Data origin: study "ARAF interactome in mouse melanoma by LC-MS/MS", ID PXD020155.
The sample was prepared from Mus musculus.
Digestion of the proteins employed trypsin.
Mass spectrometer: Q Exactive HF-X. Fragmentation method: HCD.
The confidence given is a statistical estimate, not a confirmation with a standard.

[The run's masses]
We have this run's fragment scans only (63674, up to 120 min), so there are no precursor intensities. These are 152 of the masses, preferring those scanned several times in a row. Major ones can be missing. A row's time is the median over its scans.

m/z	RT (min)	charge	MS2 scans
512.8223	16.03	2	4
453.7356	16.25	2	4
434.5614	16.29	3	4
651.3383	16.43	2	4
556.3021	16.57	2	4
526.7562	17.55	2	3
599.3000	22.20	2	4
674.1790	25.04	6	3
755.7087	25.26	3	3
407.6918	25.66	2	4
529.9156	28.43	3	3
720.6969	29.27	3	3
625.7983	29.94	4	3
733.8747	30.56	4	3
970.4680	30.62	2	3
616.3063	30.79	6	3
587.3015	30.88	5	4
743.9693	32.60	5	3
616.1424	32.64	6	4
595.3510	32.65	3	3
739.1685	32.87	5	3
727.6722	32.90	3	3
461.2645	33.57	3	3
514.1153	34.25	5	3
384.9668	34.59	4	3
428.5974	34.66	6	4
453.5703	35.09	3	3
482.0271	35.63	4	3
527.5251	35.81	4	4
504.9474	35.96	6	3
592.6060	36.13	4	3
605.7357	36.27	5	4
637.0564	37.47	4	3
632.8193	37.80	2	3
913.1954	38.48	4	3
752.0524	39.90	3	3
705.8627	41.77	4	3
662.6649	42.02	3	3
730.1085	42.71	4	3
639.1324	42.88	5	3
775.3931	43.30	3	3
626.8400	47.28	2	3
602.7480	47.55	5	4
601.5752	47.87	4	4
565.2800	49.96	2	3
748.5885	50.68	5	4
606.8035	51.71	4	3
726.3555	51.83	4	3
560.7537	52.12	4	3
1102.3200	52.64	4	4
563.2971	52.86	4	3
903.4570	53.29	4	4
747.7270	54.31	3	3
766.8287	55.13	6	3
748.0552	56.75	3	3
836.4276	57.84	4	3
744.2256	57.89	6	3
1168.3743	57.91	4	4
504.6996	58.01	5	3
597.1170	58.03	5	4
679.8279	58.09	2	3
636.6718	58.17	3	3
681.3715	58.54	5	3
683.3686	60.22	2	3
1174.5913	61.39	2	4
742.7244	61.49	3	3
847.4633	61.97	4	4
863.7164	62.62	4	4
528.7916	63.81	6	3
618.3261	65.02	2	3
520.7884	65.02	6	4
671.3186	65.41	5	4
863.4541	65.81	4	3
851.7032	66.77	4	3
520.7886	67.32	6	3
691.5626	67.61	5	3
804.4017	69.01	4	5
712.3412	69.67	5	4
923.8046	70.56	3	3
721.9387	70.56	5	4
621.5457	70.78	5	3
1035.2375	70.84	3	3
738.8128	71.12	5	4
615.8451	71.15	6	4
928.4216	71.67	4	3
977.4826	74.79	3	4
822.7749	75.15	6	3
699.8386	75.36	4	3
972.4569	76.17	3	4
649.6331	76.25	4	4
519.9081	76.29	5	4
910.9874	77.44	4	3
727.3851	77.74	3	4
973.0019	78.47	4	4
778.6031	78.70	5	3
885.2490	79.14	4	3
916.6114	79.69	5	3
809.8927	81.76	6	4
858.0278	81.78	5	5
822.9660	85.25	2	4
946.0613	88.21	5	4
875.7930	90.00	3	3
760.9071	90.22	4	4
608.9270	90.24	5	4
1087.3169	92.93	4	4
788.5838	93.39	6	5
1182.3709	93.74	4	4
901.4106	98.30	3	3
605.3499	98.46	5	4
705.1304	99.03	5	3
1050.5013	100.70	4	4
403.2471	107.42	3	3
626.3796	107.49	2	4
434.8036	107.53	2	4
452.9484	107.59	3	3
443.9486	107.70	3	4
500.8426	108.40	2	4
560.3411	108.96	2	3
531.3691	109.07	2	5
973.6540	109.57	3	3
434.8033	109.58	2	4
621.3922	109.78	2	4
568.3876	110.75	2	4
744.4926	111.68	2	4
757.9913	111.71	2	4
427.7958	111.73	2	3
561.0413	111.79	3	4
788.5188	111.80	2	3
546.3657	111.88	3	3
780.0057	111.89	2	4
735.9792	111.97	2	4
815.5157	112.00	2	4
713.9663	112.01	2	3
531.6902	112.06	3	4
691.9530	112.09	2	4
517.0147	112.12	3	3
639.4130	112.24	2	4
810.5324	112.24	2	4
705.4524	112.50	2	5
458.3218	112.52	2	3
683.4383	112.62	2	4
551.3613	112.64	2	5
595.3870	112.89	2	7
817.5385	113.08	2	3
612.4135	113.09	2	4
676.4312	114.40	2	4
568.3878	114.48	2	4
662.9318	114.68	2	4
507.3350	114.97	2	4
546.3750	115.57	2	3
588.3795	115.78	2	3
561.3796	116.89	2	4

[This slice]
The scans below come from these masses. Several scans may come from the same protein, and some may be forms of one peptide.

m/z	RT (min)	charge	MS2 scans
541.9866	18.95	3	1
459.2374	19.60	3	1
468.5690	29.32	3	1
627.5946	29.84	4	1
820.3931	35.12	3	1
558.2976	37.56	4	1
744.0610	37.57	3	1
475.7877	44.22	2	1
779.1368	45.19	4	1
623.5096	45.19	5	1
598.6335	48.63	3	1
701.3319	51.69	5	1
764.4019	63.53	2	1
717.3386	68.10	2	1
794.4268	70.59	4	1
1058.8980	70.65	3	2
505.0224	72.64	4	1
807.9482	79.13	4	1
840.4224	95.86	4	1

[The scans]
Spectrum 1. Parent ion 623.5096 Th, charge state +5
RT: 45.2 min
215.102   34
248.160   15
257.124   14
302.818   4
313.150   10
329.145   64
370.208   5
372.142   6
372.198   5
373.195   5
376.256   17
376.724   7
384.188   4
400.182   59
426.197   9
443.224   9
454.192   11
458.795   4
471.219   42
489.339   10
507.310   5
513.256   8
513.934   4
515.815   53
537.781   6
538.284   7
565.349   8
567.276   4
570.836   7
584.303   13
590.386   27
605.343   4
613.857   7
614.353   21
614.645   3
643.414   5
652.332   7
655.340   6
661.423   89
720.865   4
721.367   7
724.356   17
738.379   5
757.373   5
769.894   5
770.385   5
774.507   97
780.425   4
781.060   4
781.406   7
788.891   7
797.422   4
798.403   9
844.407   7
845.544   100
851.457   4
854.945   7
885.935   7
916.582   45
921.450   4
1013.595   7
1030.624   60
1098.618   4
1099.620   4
Fragment ions: 788.891 y15(2+) | 885.935 y17(2+) | 921.450 y18(2+) | 614.645 y18(3+) | 652.332 y19(3+) | 724.356 y21(3+) | 757.373 y22(3+) | 781.060 y23(3+) | 513.256 b4 | 844.407 b7
Call: NNRQPYAVSELAGHQTSAESWGTGRAVAR
Probability correct: 90%

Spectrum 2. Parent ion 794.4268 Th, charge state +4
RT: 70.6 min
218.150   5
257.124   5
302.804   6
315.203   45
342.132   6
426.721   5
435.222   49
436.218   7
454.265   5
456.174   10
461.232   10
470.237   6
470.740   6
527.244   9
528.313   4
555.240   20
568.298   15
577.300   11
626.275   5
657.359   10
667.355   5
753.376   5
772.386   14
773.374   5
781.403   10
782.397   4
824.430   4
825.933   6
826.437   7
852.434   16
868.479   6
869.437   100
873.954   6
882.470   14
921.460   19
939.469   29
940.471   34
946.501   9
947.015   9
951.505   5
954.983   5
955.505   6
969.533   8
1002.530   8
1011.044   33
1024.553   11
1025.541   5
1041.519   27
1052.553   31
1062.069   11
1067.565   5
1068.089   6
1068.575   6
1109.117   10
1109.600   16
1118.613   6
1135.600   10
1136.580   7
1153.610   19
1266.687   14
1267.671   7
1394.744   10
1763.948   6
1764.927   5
Fragment ions: 218.150 y2 | 315.203 y3 | 528.313 y5 | 657.359 y6 | 772.386 y7 | 869.437 y8 | 435.222 y8(2+) | 940.471 y9 | 470.740 y9(2+) | 1041.519 y10 | 1062.069 y19(2+) | 1118.613 y20(2+) | 667.355 b5 | 781.403 b6 | 852.434 b7 | 426.721 b7(2+) | 939.469 b8 | 470.237 b8(2+) | 1052.553 b9 | 1153.610 b10 | 577.300 b10(2+) | 1266.687 b11 | 1394.744 b12 | 825.933 b14(2+) | 1763.948 b15 | 882.470 b15(2+) | 1011.044 b17(2+) | 946.501 y17-NH3(2+) | 921.460 b8-H2O | 461.232 b8-H2O(2+) | 1135.600 b10-H2O | 1136.580 b10-NH3 | 568.298 b10-H2O(2+) | 873.954 b15-NH3(2+) | 1002.530 b17-NH3(2+) | 1109.117 b19-H2O(2+) | 1109.600 b19-NH3(2+) | 1024.553 a9 | 257.124 internal-QQ | 342.132 internal-PDE | 456.174 internal-PDEN | 555.240 internal-PDENV | 826.437 b14(2+) 13C
Call: VFRTYNASITLQQQLKELTAPDENVPAK
Probability correct: 99%

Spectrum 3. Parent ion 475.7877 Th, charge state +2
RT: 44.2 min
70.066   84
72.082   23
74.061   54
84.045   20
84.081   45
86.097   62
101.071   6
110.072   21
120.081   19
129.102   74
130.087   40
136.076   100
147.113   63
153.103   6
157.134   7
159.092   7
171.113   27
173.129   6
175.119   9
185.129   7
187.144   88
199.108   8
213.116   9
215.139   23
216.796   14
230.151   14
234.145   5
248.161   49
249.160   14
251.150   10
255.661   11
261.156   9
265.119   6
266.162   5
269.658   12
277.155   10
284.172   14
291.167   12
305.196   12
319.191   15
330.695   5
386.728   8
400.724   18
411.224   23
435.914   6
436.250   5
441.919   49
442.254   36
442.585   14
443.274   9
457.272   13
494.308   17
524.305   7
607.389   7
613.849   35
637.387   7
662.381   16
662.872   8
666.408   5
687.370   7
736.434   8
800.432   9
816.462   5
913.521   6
Fragment ions: 147.113 y1 | 284.172 y2 | 494.308 y4 | 607.389 y5 | 736.434 y6 | 215.139 b2 | 457.272 b4 | 129.102 y1-H2O | 130.087 y1-NH3 | 266.162 y2-H2O | 74.061 a1 | 187.144 a2 | 70.066 imm(P) | 84.045 imm(E-H2O) | 84.081 imm(K-NH3) | 86.097 imm(L/I) | 110.072 imm(H)
Call: TLELPLHK
Probability correct: 98%

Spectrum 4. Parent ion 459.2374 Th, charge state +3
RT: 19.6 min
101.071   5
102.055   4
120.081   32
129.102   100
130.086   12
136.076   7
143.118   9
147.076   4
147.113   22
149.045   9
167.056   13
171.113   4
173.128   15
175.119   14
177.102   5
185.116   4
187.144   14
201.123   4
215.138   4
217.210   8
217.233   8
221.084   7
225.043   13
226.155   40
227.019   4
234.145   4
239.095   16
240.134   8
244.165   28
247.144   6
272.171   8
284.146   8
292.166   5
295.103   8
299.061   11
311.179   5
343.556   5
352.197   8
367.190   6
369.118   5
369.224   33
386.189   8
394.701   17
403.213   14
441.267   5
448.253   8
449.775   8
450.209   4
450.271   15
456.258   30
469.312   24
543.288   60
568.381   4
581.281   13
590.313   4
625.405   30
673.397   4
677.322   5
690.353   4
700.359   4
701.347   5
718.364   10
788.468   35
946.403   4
Fragment ions: 175.119 y1 | 272.171 y2 | 369.224 y3 | 185.116 y3(2+) | 456.258 y4 | 543.288 y5 | 690.353 y6 | 352.197 y3-NH3 | 240.134 b2-H2O | 102.055 imm(E) | 120.081 imm(F)
Call: KEKENGFSSPPR
Probability correct: 99%

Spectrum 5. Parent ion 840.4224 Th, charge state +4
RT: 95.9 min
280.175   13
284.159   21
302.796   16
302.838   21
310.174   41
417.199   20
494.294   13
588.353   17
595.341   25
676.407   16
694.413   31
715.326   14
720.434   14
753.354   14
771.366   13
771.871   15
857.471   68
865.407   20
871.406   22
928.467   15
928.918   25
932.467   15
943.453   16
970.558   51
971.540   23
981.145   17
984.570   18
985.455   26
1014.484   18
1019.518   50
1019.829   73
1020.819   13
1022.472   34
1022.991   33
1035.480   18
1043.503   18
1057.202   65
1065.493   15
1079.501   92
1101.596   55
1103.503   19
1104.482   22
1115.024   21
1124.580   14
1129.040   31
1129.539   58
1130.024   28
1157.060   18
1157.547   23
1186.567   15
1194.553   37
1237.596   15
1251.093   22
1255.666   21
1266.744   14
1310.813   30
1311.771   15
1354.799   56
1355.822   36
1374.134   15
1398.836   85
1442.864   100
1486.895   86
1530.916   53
Fragment ions: 310.174 y2 | 494.294 y4 | 595.341 y5 | 694.413 y6 | 857.471 y7 | 970.558 y8 | 1101.596 y9 | 943.453 y23(3+) | 981.145 y24(3+) | 1057.202 y26(3+) | 417.199 b4 | 865.407 b15(2+) | 1022.472 b17(2+) | 1079.501 b18(2+) | 1129.040 b19(2+) | 1194.553 b20(2+) | 1251.093 b21(2+) | 676.407 y6-H2O | 284.159 b3-H2O | 1129.539 b19(2+) 13C
Call: STLDINEMARTERPDWQNVMLYVTAIYK selected as M+1
Probability correct: 99%

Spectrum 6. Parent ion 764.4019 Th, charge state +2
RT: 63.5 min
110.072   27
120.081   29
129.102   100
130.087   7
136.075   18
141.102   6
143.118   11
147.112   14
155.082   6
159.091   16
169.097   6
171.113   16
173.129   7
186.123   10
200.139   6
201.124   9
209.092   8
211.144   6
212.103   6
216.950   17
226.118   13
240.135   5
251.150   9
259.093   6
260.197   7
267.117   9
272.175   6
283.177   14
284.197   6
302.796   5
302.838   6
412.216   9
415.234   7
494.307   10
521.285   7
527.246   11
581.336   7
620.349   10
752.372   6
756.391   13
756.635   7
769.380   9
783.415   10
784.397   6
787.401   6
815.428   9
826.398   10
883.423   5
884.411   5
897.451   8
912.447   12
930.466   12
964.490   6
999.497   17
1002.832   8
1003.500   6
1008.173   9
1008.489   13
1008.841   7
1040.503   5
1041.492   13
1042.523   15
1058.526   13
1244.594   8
Fragment ions: 147.112 y1 | 260.197 y2 | 494.307 y4 | 581.336 y5 | 815.428 y7 | 930.466 y8 | 1058.526 y9 | 1244.594 y10 | 171.113 b2 | 284.197 b3 | 129.102 y1-H2O | 130.087 y1-NH3 | 912.447 y8-H2O | 1040.503 y9-H2O | 1041.492 y9-NH3 | 143.118 a2 | 110.072 imm(H) | 120.081 imm(F) | 159.091 imm(W)
Call: AVLWQDSFSPHLK
Probability correct: 99%

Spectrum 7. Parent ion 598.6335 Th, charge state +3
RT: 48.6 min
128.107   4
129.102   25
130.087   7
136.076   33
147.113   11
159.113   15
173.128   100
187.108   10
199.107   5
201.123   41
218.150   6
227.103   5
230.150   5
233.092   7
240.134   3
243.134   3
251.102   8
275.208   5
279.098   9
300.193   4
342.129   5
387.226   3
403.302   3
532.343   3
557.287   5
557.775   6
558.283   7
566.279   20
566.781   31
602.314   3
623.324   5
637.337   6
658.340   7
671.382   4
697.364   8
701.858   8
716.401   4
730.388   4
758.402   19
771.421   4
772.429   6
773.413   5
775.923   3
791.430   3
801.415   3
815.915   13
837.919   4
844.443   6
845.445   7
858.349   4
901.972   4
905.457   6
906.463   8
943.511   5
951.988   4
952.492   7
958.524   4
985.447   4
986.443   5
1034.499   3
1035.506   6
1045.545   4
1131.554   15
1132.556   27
Fragment ions: 147.113 y1 | 218.150 y2 | 230.150 y4(2+) | 716.401 y6 | 637.337 y11(2+) | 701.858 y12(2+) | 758.402 y13(2+) | 815.915 y14(2+) | 279.098 b2 | 129.102 y1-H2O | 130.087 y1-NH3 | 201.123 y2-NH3 | 251.102 a2 | 136.076 imm(Y)
Call: YDLEARQAMQEQLAK
Probability correct: 98%

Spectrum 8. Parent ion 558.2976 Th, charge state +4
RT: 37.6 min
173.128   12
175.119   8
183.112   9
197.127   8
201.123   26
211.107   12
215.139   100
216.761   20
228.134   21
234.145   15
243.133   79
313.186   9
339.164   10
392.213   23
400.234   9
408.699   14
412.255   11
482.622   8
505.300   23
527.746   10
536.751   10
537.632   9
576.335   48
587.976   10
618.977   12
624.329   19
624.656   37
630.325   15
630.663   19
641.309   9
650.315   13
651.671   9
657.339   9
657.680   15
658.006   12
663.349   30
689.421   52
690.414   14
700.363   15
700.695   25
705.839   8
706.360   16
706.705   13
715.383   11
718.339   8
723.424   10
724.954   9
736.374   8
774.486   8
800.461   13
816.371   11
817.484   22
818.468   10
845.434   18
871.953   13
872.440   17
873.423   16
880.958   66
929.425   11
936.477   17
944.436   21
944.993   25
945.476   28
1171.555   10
Fragment ions: 234.145 y2 | 392.213 y4 | 505.300 y5 | 576.335 y6 | 689.421 y7 | 817.484 y8 | 845.434 y15(2+) | 880.958 y16(2+) | 944.993 y17(2+) | 630.325 y17(3+) | 663.349 y18(3+) | 706.360 y19(3+) | 243.133 b2 | 1171.555 b10 | 800.461 y8-NH3 | 400.234 y8-H2O(2+) | 871.953 y16-H2O(2+) | 872.440 y16-NH3(2+) | 936.477 y17-NH3(2+) | 624.329 b6-H2O | 215.139 a2 | 228.134 internal-VQ | 313.186 internal-QIA | 630.663 y17(3+) 13C
Call: LEVQATDREENKQIALGTSK
Probability correct: 99%

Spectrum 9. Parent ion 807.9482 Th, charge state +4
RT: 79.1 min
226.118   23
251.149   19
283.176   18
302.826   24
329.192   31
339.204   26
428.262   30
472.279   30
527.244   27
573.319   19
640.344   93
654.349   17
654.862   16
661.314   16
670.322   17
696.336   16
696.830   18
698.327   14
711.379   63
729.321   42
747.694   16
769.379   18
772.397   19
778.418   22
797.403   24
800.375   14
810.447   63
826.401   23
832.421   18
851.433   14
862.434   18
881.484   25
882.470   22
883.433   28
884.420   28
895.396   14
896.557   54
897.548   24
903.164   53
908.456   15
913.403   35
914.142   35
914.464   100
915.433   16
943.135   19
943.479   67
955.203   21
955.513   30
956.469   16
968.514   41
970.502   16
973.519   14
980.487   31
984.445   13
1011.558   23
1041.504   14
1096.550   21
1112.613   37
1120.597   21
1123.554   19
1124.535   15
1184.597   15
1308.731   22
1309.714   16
Fragment ions: 472.279 y4 | 573.319 y5 | 896.557 y8 | 1011.558 y9 | 1112.613 y10 | 1308.731 y12 | 654.862 y12(2+) | 698.327 b6 | 797.403 b7 | 711.379 b12(2+) | 810.447 b21(3+) | 1041.504 b9-NH3
Call: TPLEQEVFNLLHKNKQPVTDPLLTPVEK selected as M+1
Probability correct: 90%

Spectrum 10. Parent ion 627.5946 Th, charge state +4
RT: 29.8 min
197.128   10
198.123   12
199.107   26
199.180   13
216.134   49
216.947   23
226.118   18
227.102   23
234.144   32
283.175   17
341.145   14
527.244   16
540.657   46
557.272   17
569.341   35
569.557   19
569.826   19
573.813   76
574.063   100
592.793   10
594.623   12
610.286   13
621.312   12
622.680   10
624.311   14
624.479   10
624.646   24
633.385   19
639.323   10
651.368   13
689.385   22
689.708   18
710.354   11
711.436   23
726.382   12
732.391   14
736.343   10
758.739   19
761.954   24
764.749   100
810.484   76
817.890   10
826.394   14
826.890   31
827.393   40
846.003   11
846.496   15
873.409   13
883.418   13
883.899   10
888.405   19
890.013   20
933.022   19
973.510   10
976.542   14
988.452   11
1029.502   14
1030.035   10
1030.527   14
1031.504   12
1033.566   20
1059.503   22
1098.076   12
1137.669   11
Fragment ions: 234.144 y2 | 1137.669 y12 | 569.341 y12(2+) | 633.385 y13(2+) | 711.436 y15(2+) | 761.954 y16(2+) | 810.484 y17(2+) | 540.657 y17(3+) | 846.003 y18(2+) | 933.022 y20(2+) | 976.542 y21(2+) | 651.368 y21(3+) | 1033.566 y22(2+) | 689.385 y22(3+) | 1098.076 y23(2+) | 732.391 y23(3+) | 764.749 y24(3+) | 573.813 y24(4+) | 216.134 b2 | 888.405 b9 | 758.739 b24(3+) | 198.123 b2-H2O | 199.107 b2-NH3 | 197.128 internal-PV | 226.118 internal-PGA | 227.102 internal-PE | 341.145 internal-PEN | 574.063 y24(4+) 13C
Call: SKPENSSSAPTGVKPVRPGAAAALSK
Probability correct: 90%

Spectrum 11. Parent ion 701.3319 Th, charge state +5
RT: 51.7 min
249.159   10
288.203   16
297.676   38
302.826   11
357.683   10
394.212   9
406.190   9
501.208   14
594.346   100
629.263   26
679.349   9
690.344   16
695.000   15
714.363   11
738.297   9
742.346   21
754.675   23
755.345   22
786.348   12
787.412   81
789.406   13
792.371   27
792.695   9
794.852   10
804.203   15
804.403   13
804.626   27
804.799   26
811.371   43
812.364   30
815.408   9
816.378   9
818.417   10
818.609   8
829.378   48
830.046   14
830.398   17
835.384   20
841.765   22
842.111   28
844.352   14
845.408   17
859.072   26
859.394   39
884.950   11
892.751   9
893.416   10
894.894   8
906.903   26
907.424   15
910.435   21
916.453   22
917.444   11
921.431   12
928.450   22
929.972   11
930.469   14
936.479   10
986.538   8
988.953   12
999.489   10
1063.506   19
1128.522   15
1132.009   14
Fragment ions: 594.346 y5 | 297.676 y5(2+) | 754.675 y20(3+) | 792.371 y21(3+) | 835.384 y22(3+) | 859.072 y23(3+) | 501.208 b4 | 629.263 b5 | 742.346 b6 | 829.378 b7 | 928.450 b8 | 999.489 b9 | 1128.522 b10 | 811.371 b7-H2O | 812.364 b7-NH3 | 406.190 b7-H2O(2+) | 910.435 b8-H2O
Call: AYHEQLSVAEITNACFEPANQM(ox)VKCDPRHGK
Probability correct: 90%

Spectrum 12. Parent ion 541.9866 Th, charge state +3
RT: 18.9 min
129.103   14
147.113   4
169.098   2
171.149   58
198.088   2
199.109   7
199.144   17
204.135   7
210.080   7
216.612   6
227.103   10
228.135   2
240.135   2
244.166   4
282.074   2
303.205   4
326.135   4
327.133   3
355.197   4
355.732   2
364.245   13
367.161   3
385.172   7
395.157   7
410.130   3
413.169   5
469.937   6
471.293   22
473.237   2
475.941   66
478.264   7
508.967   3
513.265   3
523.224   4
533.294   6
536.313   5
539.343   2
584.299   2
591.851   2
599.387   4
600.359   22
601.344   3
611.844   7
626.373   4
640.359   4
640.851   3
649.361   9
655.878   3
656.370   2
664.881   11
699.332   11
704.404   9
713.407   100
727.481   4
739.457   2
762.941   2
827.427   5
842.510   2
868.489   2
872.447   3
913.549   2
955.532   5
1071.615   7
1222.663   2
Fragment ions: 147.113 y1 | 204.135 y2 | 303.205 y3 | 471.293 y5 | 599.387 y6 | 727.481 y7 | 364.245 y7(2+) | 842.510 y8 | 913.549 y9 | 1071.615 y11 | 536.313 y11(2+) | 600.359 y12(2+) | 664.881 y13(2+) | 713.407 y14(2+) | 475.941 y14(3+) | 762.941 y15(2+) | 508.967 y15(3+) | 199.144 b2 | 129.103 y1-H2O | 355.732 y7-NH3(2+) | 591.851 y12-NH3(2+) | 655.878 y13-H2O(2+) | 656.370 y13-NH3(2+) | 704.404 y14-H2O(2+) | 171.149 a2 | 169.098 internal-PA | 199.109 internal-PE-CO | 227.103 internal-PE | 228.135 internal-AVG | 355.197 internal-PEK | 513.265 internal-PEKGT
Call: VVPEKGTADKKPAVGK
Probability correct: 99%

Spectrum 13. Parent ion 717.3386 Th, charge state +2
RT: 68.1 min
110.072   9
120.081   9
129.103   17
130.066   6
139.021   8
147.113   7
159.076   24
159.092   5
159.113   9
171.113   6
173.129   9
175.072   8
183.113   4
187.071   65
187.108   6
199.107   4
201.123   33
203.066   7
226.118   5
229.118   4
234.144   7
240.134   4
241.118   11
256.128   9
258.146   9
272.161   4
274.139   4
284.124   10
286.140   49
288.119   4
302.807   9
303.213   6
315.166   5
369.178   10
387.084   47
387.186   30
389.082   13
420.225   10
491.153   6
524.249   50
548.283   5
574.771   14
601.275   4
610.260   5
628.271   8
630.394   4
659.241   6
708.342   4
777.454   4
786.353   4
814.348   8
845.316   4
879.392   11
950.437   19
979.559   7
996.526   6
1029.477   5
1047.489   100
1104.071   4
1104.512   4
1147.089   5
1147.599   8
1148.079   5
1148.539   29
Fragment ions: nothing assigned
Call: unidentified

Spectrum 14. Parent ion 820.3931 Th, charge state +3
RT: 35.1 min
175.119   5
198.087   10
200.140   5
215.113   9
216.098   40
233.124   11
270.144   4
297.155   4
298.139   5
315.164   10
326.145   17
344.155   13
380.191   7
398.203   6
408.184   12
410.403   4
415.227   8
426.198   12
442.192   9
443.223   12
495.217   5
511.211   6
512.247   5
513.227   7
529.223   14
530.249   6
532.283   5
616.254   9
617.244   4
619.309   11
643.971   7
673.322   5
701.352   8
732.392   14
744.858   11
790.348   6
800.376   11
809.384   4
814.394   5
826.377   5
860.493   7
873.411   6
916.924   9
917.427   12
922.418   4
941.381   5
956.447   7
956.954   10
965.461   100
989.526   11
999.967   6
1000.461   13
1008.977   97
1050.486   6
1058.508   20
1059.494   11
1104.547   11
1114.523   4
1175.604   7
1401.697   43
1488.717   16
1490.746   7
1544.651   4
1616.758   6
Fragment ions: 175.119 y1 | 532.283 y5 | 619.309 y6 | 732.392 y7 | 860.493 y8 | 989.526 y9 | 1104.547 y10 | 1175.604 y11 | 1401.697 y13 | 701.352 y13(2+) | 1488.717 y14 | 744.858 y14(2+) | 1616.758 y15 | 873.411 y16(2+) | 916.924 y17(2+) | 965.461 y18(2+) | 1008.977 y19(2+) | 1058.508 y20(2+) | 216.098 b3 | 344.155 b4 | 443.223 b5 | 530.249 b6 | 800.376 y15-NH3(2+) | 956.447 y18-H2O(2+) | 956.954 y18-NH3(2+) | 999.967 y19-H2O(2+) | 1000.461 y19-NH3(2+) | 198.087 b3-H2O | 326.145 b4-H2O | 426.198 b5-NH3 | 512.247 b6-H2O | 513.227 b6-NH3 | 415.227 a5 | 814.394 parent-H2O(3+) | 297.155 internal-SQV-H2O | 298.139 internal-PEA | 315.164 internal-SQV | 442.192 internal-PSEQ | 529.223 internal-PSEQS | 917.427 y17(2+) 13C
Call: GASQVSPSEQSPEADEKLSGQATR
Probability correct: 99%

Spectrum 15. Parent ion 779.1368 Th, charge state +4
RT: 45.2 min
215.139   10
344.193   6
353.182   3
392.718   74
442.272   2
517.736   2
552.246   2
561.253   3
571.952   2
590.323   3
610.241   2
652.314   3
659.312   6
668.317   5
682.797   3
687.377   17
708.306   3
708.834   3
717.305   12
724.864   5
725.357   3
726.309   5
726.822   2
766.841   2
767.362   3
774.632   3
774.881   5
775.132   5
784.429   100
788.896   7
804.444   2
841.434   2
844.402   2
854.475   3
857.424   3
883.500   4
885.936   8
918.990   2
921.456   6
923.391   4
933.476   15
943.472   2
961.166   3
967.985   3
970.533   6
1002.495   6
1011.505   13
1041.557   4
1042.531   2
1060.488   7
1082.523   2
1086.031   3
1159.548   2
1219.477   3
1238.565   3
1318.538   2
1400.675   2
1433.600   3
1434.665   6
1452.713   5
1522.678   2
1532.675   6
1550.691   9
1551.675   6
The same neutral mass as scan 1, in a different charge state and at about the same time. Recurring here: scan 1's b7, y15(2+), y17(2+) and y18(2+).
Fragment ions: 724.864 y14(2+) | 788.896 y15(2+) | 857.424 y16(2+) | 571.952 y16(3+) | 885.936 y17(2+) | 921.456 y18(2+) | 1086.031 y21(2+) | 844.402 b7 | 943.472 b8 | 1159.548 b10 | 1400.675 b13 | 774.632 parent-H2O(4+) | 774.881 parent-NH3(4+) | 775.132 parent-NH3(4+) 13C
Call: NNRQPYAVSELAGHQTSAESWGTGRAVAR
Probability correct: 90%

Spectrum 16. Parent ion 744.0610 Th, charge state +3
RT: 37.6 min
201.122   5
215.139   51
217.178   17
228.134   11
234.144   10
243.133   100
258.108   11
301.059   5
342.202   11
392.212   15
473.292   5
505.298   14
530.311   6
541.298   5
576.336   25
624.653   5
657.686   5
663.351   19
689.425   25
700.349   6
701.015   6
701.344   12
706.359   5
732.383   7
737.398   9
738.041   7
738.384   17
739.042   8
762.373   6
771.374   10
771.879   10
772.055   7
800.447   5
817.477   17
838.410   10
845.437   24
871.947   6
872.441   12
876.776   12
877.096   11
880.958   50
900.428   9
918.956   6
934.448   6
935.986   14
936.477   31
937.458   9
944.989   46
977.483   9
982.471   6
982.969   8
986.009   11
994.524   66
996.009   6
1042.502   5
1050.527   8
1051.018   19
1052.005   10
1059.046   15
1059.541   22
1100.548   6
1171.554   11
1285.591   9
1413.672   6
The same neutral mass as scan 8, in a different charge state and at about the same time. Recurring here: that scan's y5, y6, y7, y8, y15(2+), y16(2+), y17(2+) and y18(3+).
Fragment ions: 234.144 y2 | 392.212 y4 | 505.298 y5 | 576.336 y6 | 689.425 y7 | 817.477 y8 | 473.292 y9(2+) | 530.311 y10(2+) | 737.398 y13(2+) | 845.437 y15(2+) | 880.958 y16(2+) | 944.989 y17(2+) | 994.524 y18(2+) | 663.351 y18(3+) | 1059.046 y19(2+) | 243.133 b2 | 342.202 b3 | 541.298 b5 | 1042.502 b9 | 1171.554 b10 | 1285.591 b11 | 1413.672 b12 | 771.374 b13(2+) | 800.447 y8-NH3 | 871.947 y16-H2O(2+) | 872.441 y16-NH3(2+) | 935.986 y17-H2O(2+) | 936.477 y17-NH3(2+) | 986.009 y18-NH3(2+) | 1050.527 y19-NH3(2+) | 762.373 b13-H2O(2+) | 215.139 a2 | 738.384 parent-NH3(3+) | 228.134 internal-VQ | 771.879 b13(2+) 13C | 1059.541 y19(2+) 13C
Call: LEVQATDREENKQIALGTSK
Probability correct: 99%

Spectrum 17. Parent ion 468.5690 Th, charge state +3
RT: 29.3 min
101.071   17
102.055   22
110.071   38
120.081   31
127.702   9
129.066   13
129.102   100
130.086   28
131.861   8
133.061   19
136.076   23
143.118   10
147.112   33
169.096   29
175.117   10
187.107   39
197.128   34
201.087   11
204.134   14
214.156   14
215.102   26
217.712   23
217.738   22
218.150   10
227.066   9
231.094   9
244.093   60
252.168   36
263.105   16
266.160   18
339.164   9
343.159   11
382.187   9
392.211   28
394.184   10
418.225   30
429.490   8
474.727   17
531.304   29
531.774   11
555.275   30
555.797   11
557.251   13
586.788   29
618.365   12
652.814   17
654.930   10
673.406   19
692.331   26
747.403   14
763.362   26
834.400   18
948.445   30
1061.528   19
Fragment ions: 147.112 y1 | 204.134 y2 | 392.211 y4 | 555.275 y5 | 692.331 y6 | 763.362 y7 | 382.187 y7(2+) | 834.400 y8 | 948.445 y9 | 474.727 y9(2+) | 1061.528 y10 | 652.814 y12(2+) | 215.102 b2 | 343.159 b3 | 129.102 y1-H2O | 130.086 y1-NH3 | 586.788 y11-NH3(2+) | 187.107 a2 | 101.071 imm(Q) | 110.071 imm(H) | 136.076 imm(Y)
Call: VDQLNAAHYSTGK
Probability correct: 99%

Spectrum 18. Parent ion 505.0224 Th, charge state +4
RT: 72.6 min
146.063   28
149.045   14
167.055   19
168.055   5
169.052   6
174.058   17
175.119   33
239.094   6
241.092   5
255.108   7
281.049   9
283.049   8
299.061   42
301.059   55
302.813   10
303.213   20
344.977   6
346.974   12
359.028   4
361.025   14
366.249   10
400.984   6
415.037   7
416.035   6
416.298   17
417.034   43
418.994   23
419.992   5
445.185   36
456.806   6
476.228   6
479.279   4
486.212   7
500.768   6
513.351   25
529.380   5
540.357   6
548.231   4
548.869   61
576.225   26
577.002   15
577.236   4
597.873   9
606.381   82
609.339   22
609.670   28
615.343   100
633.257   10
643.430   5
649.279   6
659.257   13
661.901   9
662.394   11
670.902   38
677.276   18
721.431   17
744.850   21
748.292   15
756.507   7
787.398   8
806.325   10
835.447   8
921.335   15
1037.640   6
Fragment ions: nothing assigned
Call: no peptide assigned

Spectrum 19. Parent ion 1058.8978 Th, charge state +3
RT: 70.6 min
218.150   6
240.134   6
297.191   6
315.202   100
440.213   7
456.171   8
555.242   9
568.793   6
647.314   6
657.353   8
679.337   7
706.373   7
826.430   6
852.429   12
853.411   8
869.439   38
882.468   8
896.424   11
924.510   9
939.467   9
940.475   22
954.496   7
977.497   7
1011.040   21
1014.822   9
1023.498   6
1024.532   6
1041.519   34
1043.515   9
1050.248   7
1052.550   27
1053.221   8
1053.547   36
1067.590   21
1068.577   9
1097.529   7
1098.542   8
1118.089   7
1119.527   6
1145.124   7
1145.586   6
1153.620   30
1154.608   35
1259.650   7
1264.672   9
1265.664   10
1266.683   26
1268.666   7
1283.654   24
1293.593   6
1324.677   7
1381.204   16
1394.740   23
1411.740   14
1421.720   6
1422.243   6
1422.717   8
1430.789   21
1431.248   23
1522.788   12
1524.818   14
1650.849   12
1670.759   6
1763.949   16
Same neutral mass as scan 2, at another charge and at about the same time. Shared peaks include scan 2's b15(2+), b17(2+), y2, y3, y6, y8, y9 and y10.
Fragment ions: 218.150 y2 | 315.202 y3 | 657.353 y6 | 869.439 y8 | 940.475 y9 | 1041.519 y10 | 1154.608 y11 | 1283.654 y12 | 1411.740 y13 | 706.373 y13(2+) | 1524.818 y14 | 852.429 b7 | 939.467 b8 | 1052.550 b9 | 1153.620 b10 | 1266.683 b11 | 1394.740 b12 | 1522.788 b13 | 1650.849 b14 | 1763.949 b15 | 882.468 b15(2+) | 1011.040 b17(2+) | 1067.590 b18(2+) | 1118.089 b19(2+) | 1259.650 b22(2+) | 1381.204 b24(2+) | 297.191 y3-H2O | 1023.498 y10-H2O | 1053.547 y19-NH3(2+) | 568.793 b10-NH3(2+) | 1145.124 b20-NH3(2+) | 1421.720 b25-H2O(2+) | 1422.243 b25-NH3(2+) | 1053.221 parent-NH3(3+) | 440.213 internal-ENVP | 456.171 internal-PDEN | 555.242 internal-PDENV
Call: VFRTYNASITLQQQLKELTAPDENVPAK
Probability correct: 99%

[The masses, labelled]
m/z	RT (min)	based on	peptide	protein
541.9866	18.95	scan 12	VVPEKGTADKKPAVGK	Rpl4
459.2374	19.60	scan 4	KEKENGFSSPPR	Top1
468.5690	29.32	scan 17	VDQLNAAHYSTGK	Ppil2
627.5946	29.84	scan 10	SKPENSSSAPTGVKPVRPGAAAALSK	Specc1l
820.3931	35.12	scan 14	GASQVSPSEQSPEADEKLSGQATR	Ttc3
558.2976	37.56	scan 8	LEVQATDREENKQIALGTSK	Top1
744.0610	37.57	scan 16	LEVQATDREENKQIALGTSK	Top1
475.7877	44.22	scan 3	TLELPLHK	Utp14a
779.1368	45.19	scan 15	NNRQPYAVSELAGHQTSAESWGTGRAVAR	Rpl4
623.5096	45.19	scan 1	NNRQPYAVSELAGHQTSAESWGTGRAVAR	Rpl4
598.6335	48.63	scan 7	YDLEARQAMQEQLAK	Utp14a
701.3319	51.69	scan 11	AYHEQLSVAEITNACFEPANQM(ox)VKCDPRHGK	Tuba1a (or a close relative)
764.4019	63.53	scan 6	AVLWQDSFSPHLK	Pum1
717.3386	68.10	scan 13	no label	-
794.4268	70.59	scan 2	VFRTYNASITLQQQLKELTAPDENVPAK	Top1
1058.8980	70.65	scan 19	VFRTYNASITLQQQLKELTAPDENVPAK	Top1
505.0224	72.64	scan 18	no label	-
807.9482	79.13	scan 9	TPLEQEVFNLLHKNKQPVTDPLLTPVEK selected as M+1	Utp14a
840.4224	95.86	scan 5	STLDINEMARTERPDWQNVMLYVTAIYK selected as M+1	Specc1l

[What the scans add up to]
- Scans 1, 12 and 15: 2 peptides of Large ribosomal subunit protein uL4 (Rpl4, Q9D8E6). These scans cover residues 47-75 and 368-383 of its 419 residues.
- Scans 2, 4, 8, 16 and 19: 3 peptides of DNA topoisomerase 1 (Top1, Q04750). These scans cover residues 106-117, 590-617 and 703-722 of its 767 residues.
- Scans 3, 7 and 9: 3 peptides of U3 small nucleolar RNA-associated protein 14 homolog A (Utp14a, Q640M1). These scans cover residues 115-122, 182-209 and 315-329 of its 767 residues.
- Scans 5 and 10: 2 peptides of Cytospin-A (Specc1l, Q2KN98). These scans cover residues 26-51 and 1087-1114 of its 1118 residues.